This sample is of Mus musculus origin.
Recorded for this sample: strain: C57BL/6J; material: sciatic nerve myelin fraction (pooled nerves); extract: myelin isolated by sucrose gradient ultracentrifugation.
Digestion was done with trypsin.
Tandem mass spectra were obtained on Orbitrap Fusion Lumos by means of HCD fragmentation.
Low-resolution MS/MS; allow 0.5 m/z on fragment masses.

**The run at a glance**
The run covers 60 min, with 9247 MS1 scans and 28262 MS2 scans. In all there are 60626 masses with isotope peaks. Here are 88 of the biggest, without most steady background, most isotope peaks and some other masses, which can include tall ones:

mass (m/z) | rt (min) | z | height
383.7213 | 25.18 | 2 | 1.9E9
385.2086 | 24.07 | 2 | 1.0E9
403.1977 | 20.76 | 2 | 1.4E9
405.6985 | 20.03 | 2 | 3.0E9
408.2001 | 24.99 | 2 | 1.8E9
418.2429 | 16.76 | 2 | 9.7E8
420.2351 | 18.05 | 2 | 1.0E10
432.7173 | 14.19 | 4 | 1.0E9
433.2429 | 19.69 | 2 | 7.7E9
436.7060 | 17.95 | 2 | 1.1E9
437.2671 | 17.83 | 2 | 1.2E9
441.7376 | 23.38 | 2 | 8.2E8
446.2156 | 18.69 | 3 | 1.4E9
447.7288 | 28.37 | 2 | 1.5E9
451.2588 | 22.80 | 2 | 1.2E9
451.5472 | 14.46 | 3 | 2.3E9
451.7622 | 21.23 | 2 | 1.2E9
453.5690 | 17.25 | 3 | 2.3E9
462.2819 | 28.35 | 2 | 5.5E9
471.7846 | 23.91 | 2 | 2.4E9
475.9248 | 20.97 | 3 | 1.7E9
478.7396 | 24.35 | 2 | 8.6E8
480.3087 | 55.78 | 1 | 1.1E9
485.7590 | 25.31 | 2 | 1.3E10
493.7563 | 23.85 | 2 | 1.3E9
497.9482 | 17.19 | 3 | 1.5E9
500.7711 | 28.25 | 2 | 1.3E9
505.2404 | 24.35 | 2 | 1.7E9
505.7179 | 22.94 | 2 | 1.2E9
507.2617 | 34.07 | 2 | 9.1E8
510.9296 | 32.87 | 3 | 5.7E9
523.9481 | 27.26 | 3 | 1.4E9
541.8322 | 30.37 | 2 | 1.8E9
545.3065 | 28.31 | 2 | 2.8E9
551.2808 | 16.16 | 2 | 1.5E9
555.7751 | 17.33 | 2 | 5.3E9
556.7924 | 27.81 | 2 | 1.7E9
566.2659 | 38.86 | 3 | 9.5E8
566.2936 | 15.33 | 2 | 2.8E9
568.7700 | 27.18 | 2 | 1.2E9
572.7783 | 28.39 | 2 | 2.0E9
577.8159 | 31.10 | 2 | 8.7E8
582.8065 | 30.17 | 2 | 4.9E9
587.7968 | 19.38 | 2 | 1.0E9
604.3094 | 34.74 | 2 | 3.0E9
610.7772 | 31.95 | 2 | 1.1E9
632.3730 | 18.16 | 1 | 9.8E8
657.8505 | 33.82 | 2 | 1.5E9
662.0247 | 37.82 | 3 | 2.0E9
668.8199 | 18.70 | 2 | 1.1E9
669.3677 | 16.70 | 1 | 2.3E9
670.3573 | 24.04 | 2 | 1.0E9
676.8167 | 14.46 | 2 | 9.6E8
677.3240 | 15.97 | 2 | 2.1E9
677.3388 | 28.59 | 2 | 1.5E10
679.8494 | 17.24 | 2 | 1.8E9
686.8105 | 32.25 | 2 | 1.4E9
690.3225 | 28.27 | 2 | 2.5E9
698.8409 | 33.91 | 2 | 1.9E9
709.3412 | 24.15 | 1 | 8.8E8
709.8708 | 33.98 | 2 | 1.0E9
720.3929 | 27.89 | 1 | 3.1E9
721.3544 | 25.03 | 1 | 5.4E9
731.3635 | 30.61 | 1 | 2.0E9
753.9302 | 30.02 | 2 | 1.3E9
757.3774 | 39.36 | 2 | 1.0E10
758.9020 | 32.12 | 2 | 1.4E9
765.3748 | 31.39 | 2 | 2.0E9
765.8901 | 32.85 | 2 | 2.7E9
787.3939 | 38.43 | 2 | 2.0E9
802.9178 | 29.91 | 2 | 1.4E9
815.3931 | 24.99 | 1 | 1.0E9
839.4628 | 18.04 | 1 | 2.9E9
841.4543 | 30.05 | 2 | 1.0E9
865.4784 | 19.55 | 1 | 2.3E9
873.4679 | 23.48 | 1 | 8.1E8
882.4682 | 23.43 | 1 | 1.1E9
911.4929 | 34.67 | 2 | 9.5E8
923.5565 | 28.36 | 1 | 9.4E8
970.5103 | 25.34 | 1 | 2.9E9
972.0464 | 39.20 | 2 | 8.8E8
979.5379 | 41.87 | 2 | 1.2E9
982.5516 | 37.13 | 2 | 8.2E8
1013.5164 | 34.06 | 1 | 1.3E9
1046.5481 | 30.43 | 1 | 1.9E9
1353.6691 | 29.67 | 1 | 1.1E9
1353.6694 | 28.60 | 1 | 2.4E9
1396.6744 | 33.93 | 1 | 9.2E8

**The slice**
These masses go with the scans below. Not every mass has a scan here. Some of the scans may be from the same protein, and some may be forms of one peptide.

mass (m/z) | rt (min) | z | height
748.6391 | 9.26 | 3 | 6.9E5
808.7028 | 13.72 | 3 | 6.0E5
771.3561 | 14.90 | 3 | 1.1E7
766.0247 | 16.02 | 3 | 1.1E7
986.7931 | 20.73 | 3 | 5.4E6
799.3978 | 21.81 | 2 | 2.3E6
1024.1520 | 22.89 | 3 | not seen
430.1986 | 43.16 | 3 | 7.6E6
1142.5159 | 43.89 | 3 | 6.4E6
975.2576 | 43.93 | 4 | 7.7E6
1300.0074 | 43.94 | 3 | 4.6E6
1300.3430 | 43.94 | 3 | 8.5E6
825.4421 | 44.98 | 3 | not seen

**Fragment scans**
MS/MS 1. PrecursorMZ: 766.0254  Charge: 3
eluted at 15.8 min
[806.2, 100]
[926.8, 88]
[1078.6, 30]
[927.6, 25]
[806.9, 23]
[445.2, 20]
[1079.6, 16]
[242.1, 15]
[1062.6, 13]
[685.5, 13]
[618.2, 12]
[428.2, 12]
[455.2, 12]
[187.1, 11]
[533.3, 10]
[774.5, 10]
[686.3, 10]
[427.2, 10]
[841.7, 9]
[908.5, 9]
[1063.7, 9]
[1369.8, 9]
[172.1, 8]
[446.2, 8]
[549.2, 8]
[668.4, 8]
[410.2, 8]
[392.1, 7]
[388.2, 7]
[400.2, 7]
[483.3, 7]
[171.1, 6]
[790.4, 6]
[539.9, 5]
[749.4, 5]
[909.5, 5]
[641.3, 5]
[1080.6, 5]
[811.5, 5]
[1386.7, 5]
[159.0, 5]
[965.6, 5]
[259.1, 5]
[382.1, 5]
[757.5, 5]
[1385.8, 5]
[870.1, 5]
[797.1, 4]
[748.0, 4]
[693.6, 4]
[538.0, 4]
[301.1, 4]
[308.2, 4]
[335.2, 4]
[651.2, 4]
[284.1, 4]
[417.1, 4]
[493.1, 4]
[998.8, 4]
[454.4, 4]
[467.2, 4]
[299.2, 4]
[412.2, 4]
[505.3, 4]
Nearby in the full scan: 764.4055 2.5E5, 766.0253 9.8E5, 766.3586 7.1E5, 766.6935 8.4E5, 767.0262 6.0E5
Identified fragments:
159.0: a2
187.1: b2
284.1: b3-17
301.1: b3
388.2: y4
427.2: y5-18 or b5-18
428.2: b5-17 or y5-17
445.2: b5 or y5
455.2: y10(2+) or b11-18(2+)
483.3: y11(2+)
539.9: y12(2+)
618.2: y21(3+)
641.3: y7
668.4: b8-18
685.5: y15(2+)
749.4: y17(2+)
806.2: y18(2+)
811.5: y9
841.7: y19(2+)
870.1: y20(2+)
908.5: y10
909.5: y10 iso1
926.8: y21(2+) or b21(2+)
965.6: y11
1078.6: y12
1079.6: y12 iso1
1369.8: y15
Possible peptides: {"GENGSP[+15.9949]GAP[+15.9949]GAPGHP[+15.9949]GPP[+15.9949]GPVGPSGK": "45%", "GENGSP[+15.9949]GAP[+15.9949]GAP[+15.9949]GHPGPP[+15.9949]GPVGPSGK": "25%"}

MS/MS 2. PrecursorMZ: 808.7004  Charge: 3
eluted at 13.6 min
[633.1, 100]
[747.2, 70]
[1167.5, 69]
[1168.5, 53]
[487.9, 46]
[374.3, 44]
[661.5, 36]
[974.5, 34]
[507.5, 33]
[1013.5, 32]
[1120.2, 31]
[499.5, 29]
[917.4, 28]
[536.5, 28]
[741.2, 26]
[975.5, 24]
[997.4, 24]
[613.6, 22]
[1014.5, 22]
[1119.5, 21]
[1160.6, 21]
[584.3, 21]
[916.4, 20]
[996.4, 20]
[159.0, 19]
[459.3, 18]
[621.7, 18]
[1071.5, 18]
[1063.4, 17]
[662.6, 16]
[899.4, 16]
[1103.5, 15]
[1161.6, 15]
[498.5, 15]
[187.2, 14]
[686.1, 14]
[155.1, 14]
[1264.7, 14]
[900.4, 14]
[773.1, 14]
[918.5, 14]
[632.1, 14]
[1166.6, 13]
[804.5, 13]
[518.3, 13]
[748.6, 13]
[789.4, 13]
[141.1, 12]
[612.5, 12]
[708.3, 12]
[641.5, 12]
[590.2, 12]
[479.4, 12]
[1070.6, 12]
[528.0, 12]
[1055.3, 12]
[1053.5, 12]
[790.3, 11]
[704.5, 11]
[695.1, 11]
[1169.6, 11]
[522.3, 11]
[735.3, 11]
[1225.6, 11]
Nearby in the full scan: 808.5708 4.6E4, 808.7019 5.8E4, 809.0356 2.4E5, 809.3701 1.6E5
Identified fragments:
159.0: a2
187.2: b2 or y2-17
374.3: y4
507.5: y11(2+)
518.3: y6
584.3: y13(2+)
633.1: y14(2+)
661.5: y15(2+)
747.2: y25(3+)
789.4: y18(2+)
899.4: y10-17
916.4: y10
1013.5: y11
1014.5: y11 iso1
1053.5: y12-17
1063.4: y24(2+)
1070.6: y12
1103.5: b12
1119.5: y25(2+)
1160.6: b13
1161.6: b13 iso1
1167.5: y13
1168.5: y13 iso1
1264.7: y14
Possible peptides: {"GEP[+15.9949]GPQGHAGAQGPPGPP[+15.9949]GNNGSP[+15.9949]GGK": "60%"}

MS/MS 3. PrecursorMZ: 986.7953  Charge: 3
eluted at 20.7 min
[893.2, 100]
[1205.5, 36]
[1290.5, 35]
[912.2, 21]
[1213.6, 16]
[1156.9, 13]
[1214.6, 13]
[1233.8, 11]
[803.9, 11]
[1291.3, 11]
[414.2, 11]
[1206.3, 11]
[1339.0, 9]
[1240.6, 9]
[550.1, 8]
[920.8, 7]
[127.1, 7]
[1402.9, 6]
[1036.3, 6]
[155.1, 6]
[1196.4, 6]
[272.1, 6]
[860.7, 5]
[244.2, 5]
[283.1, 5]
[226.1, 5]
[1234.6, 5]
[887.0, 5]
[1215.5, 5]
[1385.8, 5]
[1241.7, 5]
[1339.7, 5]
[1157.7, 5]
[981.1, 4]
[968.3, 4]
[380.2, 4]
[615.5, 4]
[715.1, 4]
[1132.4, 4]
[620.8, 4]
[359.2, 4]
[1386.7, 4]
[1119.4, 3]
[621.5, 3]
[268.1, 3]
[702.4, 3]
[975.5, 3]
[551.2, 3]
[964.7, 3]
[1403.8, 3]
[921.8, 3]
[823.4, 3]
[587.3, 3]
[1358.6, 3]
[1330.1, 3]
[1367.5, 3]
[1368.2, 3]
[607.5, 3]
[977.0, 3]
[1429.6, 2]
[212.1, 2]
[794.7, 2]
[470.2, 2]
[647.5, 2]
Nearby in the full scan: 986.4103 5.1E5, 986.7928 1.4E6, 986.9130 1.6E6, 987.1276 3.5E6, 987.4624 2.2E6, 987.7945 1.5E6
Identified fragments:
127.1: a2
155.1: b2
226.1: b3
244.2: y2
380.2: b5
414.2: y4
550.1: b7
551.2: b7 iso1
620.8: y13(2+)
647.5: b8
803.9: y26(3+)
893.2: y29(3+)
912.2: y19-17(2+) or y30(3+)
975.5: b12
1119.4: b14
1156.9: y25(2+)
1205.5: y26(2+)
1233.8: y27(2+)
1240.6: y13
1241.7: y13 iso1
1290.5: y28(2+)
1339.0: y29(2+)
Possible peptides: {"GPAGPP[+15.9949]GPP[+15.9949]GASGSP[+15.9949]GLQGMP[+15.9949]GERGGP[+15.9949]GSP[+15.9949]GPK": "50%", "GPAGPP[+15.9949]GPP[+15.9949]GASGSPGLQGM[+15.9949]P[+15.9949]GERGGP[+15.9949]GSP[+15.9949]GPK": "20%"}

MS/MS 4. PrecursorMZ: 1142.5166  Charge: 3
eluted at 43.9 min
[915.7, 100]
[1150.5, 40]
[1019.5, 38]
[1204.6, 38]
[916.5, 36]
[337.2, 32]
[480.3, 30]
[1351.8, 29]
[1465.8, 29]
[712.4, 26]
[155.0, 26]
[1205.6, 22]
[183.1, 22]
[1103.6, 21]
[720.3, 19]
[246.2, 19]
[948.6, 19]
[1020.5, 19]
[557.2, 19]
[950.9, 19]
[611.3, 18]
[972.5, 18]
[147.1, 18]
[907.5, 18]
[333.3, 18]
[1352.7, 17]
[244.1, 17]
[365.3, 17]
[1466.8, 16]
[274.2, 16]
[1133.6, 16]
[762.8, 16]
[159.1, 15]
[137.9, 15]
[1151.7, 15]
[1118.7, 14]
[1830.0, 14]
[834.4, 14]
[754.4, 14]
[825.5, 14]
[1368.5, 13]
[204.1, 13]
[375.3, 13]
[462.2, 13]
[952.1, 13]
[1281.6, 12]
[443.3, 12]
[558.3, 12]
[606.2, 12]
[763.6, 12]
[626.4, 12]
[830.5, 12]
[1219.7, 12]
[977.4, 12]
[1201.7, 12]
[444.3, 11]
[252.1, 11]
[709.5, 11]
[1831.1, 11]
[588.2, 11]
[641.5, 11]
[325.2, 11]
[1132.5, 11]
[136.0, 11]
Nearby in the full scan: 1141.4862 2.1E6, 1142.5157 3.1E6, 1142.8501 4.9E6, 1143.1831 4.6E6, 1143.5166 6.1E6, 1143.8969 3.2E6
Identified fragments:
136.0: imm Y
147.1: y1
333.3: y3
462.2: y4-18
480.3: y4
557.2: b5
611.3: y5
641.5: b11(2+)
712.4: y6
720.3: b6
825.5: y7
915.7: y16(2+)
948.6: b8
950.9: y17(2+)
972.5: y8
1019.5: b9
1020.5: b9 iso1
1103.6: y9
1132.5: b10-18
1133.6: b10-17
1150.5: b10
1151.7: b10 iso1
1204.6: y10
1205.6: y10 iso1
1281.6: b11
1351.8: y11
1352.7: y11 iso1
1465.8: y12
1466.8: y12 iso1
1830.0: y16
1831.1: y16 iso1
Possible peptides: {"NPTDEYLDAMMNEAPGPINFTMFLTMFGEK isolated at M+1": "85%", "NPTDEYLEGMMNEAPGPINFTMFLTMFGEK isolated at M+1": "5%"}

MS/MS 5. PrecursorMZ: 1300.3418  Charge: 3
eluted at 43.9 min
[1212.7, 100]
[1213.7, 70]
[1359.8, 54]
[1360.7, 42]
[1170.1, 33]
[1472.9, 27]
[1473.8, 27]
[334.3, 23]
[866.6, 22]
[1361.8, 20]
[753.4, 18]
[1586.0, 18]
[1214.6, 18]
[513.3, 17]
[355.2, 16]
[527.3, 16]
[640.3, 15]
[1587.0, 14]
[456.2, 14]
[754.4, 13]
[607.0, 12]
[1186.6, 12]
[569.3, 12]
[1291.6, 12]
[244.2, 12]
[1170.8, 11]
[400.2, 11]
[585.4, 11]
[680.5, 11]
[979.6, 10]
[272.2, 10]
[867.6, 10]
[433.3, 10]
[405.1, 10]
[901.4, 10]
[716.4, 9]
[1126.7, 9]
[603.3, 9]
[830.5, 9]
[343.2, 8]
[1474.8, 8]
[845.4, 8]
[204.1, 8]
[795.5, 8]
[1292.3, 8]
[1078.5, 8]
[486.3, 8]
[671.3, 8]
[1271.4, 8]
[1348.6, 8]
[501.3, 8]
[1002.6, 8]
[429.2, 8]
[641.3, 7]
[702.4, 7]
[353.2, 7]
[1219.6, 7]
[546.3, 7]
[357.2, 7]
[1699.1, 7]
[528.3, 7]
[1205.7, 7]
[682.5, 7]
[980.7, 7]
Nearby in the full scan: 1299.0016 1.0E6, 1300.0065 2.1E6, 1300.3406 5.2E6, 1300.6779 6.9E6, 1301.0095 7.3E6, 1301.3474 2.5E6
Identified fragments:
334.3: b3
433.3: b4
546.3: b5
585.4: b6-18
607.0: y10(2+)
702.4: y5
716.4: b7
830.5: y6
845.4: b8
901.4: y7
1002.6: y8
1170.1: y21(2+)
1186.6: b11-18
1212.7: y10
1213.7: y10 iso1
1219.6: y22(2+)
1291.6: y24(2+)
1359.8: y11
1360.7: y11 iso1
1472.9: y12
1473.8: y12 iso1
1586.0: y13
1587.0: y13 iso1
1699.1: y14
Possible peptides: {"FADVLGLEEETLGSVPSPACALLLLFPLTAQHENFR isolated at M+1": "99%"}

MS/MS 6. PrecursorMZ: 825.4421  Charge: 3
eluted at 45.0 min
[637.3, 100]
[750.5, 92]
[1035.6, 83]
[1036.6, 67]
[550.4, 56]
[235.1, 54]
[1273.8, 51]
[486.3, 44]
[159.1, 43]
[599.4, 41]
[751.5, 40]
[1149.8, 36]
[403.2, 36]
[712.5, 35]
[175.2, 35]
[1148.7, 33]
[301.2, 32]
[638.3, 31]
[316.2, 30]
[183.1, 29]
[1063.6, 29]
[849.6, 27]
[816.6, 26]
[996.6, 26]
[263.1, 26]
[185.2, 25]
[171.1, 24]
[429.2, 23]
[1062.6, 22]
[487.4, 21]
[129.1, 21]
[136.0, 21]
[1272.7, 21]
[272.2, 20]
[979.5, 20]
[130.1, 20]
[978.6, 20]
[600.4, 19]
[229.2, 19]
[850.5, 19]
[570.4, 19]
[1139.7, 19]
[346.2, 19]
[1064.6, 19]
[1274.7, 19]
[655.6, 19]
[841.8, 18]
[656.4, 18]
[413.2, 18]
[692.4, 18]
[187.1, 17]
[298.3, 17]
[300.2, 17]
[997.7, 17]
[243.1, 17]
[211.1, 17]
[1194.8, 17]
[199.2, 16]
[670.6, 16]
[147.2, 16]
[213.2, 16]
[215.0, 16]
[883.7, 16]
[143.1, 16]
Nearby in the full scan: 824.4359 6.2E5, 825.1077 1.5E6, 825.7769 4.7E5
Identified fragments:
143.1: a2
159.1: imm W
171.1: b2
175.2: y1
272.2: y2-17
346.2: y3
403.2: y4
486.3: b4
550.4: y5
599.4: b5
600.4: b5 iso1
637.3: y6
638.3: y6 iso1
712.5: b6
750.5: y7
751.5: y7 iso1
849.6: y8
850.5: y8 iso1
883.7: b8
978.6: y9
979.5: b9-17
996.6: b9
997.7: b9 iso1
1035.6: y10
1036.6: y10 iso1
1148.7: y11
Possible peptides: {"AVWEILGNLSEILGEVLSFGGNR isolated at M+1": "99%"}

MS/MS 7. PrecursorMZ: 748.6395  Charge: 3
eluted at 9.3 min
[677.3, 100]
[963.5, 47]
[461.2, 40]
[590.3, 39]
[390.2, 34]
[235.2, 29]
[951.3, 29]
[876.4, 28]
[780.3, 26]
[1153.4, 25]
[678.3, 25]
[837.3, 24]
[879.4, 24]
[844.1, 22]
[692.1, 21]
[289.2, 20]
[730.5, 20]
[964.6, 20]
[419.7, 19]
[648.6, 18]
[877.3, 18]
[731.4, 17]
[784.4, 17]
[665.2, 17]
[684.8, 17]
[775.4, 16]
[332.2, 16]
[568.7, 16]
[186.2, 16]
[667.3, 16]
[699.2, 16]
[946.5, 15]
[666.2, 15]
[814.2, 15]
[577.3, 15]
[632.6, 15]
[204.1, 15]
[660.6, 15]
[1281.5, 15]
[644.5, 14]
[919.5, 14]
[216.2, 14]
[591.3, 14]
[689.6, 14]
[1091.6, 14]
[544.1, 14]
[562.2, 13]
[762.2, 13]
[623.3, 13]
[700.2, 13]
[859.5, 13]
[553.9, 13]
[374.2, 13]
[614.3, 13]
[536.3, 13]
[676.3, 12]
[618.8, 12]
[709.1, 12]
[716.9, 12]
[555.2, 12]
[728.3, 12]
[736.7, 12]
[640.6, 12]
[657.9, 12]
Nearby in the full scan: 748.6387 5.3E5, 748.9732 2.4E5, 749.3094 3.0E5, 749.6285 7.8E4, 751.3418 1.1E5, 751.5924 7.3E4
Identified fragments:
204.1: b4(2+)
235.2: b2
289.2: y3
332.2: b3-18
390.2: y4
461.2: y5
536.3: b5
577.3: b11(2+)
590.3: y6
591.3: y6 iso1
665.2: b6
677.3: y7
678.3: y7 iso1
684.8: b13(2+)
775.4: b15-18(2+)
780.3: b7
784.4: b15(2+)
837.3: b8
876.4: y9
877.3: y9 iso1
946.5: y10-17
951.3: b9
963.5: y10
964.6: y10 iso1
1091.6: y11
1153.4: b11
1281.5: b12
Possible peptides: {"HPDGEEDGNSDQSQASEATGGR": "99%"}

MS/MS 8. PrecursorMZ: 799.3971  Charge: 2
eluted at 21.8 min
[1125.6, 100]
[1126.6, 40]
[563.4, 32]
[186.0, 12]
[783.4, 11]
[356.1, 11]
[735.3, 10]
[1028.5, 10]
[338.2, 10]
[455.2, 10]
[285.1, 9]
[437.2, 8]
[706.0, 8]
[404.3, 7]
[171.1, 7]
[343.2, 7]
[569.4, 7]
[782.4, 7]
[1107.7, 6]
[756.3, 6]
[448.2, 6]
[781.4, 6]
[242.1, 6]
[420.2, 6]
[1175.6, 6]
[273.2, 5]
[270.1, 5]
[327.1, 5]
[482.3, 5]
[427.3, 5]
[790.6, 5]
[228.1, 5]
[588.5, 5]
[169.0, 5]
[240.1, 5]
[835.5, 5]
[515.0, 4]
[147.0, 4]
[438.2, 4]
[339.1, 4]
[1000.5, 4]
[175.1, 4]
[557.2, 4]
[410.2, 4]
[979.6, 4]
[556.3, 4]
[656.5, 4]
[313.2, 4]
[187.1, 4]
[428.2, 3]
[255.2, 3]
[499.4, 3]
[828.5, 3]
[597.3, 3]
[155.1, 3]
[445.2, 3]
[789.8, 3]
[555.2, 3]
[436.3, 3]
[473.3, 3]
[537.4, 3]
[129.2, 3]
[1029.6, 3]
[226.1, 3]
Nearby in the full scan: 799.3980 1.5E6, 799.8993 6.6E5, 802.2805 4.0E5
Identified fragments:
129.2: y1-18
147.0: y1
169.0: b2-17
186.0: b2
255.2: b3-18
273.2: b3
343.2: y3
356.1: b4-18
445.2: a5
455.2: b5-18 or y4-17
473.3: b5
563.4: y11(2+)
569.4: y5
656.5: y6
828.5: y8
1028.5: y10
1107.7: y11-18
1125.6: y11
Possible peptides: {"GQSTVPPCTASPEPVK": "99%"}

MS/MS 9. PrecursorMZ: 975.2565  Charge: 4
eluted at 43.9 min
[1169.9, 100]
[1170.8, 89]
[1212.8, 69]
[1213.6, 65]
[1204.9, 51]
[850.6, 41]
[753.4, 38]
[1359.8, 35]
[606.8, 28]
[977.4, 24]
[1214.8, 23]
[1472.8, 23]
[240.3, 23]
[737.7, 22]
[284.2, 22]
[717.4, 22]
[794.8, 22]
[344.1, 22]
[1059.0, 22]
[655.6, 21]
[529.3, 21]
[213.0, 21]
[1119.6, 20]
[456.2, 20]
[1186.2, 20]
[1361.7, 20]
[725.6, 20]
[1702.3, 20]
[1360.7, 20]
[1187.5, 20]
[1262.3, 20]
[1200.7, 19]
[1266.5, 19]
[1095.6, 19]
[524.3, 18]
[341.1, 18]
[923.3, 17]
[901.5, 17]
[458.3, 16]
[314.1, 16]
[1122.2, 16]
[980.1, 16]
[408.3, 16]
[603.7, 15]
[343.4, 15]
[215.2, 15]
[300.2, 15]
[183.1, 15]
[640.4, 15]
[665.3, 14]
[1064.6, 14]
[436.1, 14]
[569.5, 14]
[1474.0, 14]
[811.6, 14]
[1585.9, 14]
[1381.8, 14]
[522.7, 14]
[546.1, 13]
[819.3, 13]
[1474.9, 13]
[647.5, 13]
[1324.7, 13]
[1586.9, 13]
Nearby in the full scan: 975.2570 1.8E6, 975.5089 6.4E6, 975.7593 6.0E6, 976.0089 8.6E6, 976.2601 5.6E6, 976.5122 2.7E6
Identified fragments:
436.1: y3
606.8: y10(2+)
901.5: y7
1169.9: y21(2+)
1204.9: b24-18(2+) or b11
1212.8: y10
1213.6: y10 iso1
1359.8: y11
1360.7: y11 iso1
1472.8: y12
1474.0: y12 iso1
1585.9: y13
1586.9: y13 iso1
Possible peptides: {"FADVLGLEEETLGSVPSPACALLLLFPLTAQHENFR": "90%"}

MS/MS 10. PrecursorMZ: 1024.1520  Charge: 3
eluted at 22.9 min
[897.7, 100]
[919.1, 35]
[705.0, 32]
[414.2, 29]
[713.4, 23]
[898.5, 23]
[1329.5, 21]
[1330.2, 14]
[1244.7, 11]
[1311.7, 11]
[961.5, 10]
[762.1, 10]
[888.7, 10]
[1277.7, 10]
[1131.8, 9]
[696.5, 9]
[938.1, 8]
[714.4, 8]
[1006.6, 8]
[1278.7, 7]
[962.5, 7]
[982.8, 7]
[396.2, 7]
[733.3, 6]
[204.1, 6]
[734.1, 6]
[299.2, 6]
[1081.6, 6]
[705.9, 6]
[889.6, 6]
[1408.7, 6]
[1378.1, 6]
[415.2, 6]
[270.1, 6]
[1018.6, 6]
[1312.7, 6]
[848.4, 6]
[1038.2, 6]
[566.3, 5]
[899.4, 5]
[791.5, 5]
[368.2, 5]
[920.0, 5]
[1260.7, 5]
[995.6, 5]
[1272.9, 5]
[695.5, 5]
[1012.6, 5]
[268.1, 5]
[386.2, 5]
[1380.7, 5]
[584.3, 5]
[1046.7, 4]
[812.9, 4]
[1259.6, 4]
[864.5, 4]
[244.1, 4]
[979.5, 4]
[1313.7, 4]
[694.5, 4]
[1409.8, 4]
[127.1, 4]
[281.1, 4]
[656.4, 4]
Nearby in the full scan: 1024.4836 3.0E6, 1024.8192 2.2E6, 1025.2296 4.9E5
Identified fragments:
244.1: y2
299.2: b4-18
414.2: b5 or y4
566.3: b7-18
584.3: b7
656.4: y13(2+)
695.5: y7-18
705.0: y14(2+)
713.4: y7
714.4: y7 iso1
762.1: y16(2+)
848.4: b10-18
888.7: y19-18(2+)
897.7: y19(2+)
898.5: y9
899.4: y9 iso1
919.1: y29(3+)
961.5: b11-18
979.5: b11
982.8: y21(2+)
995.6: y10-17
1012.6: y10
1046.7: y22(2+)
1131.8: y24(2+)
1259.6: b14-18
1260.7: b14-17
1277.7: b14
1278.7: b14 iso1
1311.7: y13
1312.7: y13 iso1
1329.5: y28(2+) or b29(2+)
1408.7: y14
1409.8: y14 iso1
Possible peptides: {"GDSGPP[+15.9949]GPQGLQGIP[+15.9949]GTGGPP[+15.9949]GENGKP[+15.9949]GEP[+15.9949]GPK": "70%"}

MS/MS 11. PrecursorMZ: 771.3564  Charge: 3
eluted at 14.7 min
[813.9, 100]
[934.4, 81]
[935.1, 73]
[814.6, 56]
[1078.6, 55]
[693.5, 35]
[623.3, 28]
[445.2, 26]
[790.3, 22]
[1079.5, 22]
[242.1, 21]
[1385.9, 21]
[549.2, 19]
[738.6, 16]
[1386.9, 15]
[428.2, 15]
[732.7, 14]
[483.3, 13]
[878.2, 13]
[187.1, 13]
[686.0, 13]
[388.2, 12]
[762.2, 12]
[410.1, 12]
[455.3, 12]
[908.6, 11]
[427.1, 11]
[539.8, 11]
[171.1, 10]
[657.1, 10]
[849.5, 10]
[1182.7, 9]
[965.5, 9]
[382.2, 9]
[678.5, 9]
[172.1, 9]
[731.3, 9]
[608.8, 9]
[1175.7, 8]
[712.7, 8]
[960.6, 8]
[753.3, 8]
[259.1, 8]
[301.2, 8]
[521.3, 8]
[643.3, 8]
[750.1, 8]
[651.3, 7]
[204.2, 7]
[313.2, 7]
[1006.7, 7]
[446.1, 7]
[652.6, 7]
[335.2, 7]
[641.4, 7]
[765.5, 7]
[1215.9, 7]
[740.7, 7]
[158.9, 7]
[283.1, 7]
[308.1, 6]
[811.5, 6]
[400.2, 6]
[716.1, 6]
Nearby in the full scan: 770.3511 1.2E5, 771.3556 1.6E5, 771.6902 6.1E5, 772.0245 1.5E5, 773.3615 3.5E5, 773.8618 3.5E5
Identified fragments:
187.1: b2
204.2: y2
283.1: b3-18
301.2: b3
388.2: y4
427.1: b5-18
428.2: b5-17 or y5-17
445.2: y5 or b5
483.3: y11(2+)
539.8: y12(2+)
549.2: b13(2+)
608.8: y13(2+) or b14-18(2+)
623.3: y7-18 or y21(3+)
641.4: y7
652.6: y22(3+)
693.5: y15(2+)
765.5: prec-18(3+)
811.5: y9
813.9: y18(2+)
849.5: y19(2+)
878.2: y20(2+)
908.6: y10
934.4: y21(2+) or b21(2+)
965.5: y11
1006.7: y23(2+)
1078.6: y12
1079.5: y12 iso1
Possible peptides: {"GENGSP[+15.9949]GAP[+15.9949]GAP[+15.9949]GHP[+15.9949]GPP[+15.9949]GPVGPSGK": "75%"}

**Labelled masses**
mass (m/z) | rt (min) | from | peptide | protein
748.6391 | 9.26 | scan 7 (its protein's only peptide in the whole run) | HPDGEEDGNSDQSQASEATGGR | Maged2 (rests on one peptide)
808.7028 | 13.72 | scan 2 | GEP[+15.9949]GPQGHAGAQGPPGPP[+15.9949]GNNGSP[+15.9949]GGK (uncertain) | Col3a1, if the peptide is right
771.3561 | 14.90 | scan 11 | GENGSP[+15.9949]GAP[+15.9949]GAP[+15.9949]GHP[+15.9949]GPP[+15.9949]GPVGPSGK (uncertain) | Col3a1, if the peptide is right
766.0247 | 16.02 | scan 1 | GENGSP[+15.9949]GAP[+15.9949]GAPGHP[+15.9949]GPP[+15.9949]GPVGPSGK (only a guess) | Col3a1, if the peptide is right
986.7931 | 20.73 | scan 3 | GPAGPP[+15.9949]GPP[+15.9949]GASGSP[+15.9949]GLQGMP[+15.9949]GERGGP[+15.9949]GSP[+15.9949]GPK (only a guess) | Col3a1, if the peptide is right
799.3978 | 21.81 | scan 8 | GQSTVPPCTASPEPVK | Map4
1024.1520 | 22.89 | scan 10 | GDSGPP[+15.9949]GPQGLQGIP[+15.9949]GTGGPP[+15.9949]GENGKP[+15.9949]GEP[+15.9949]GPK (uncertain) | Col3a1, if the peptide is right
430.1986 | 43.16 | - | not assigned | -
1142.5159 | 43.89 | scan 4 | NPTDEYLDAMMNEAPGPINFTMFLTMFGEK isolated at M+1 | -
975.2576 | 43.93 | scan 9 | FADVLGLEEETLGSVPSPACALLLLFPLTAQHENFR | Uchl1
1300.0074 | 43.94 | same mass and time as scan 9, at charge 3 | FADVLGLEEETLGSVPSPACALLLLFPLTAQHENFR | Uchl1
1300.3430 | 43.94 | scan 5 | FADVLGLEEETLGSVPSPACALLLLFPLTAQHENFR isolated at M+1 | Uchl1
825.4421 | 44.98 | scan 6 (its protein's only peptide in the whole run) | AVWEILGNLSEILGEVLSFGGNR isolated at M+1 | Bag5 (rests on one peptide)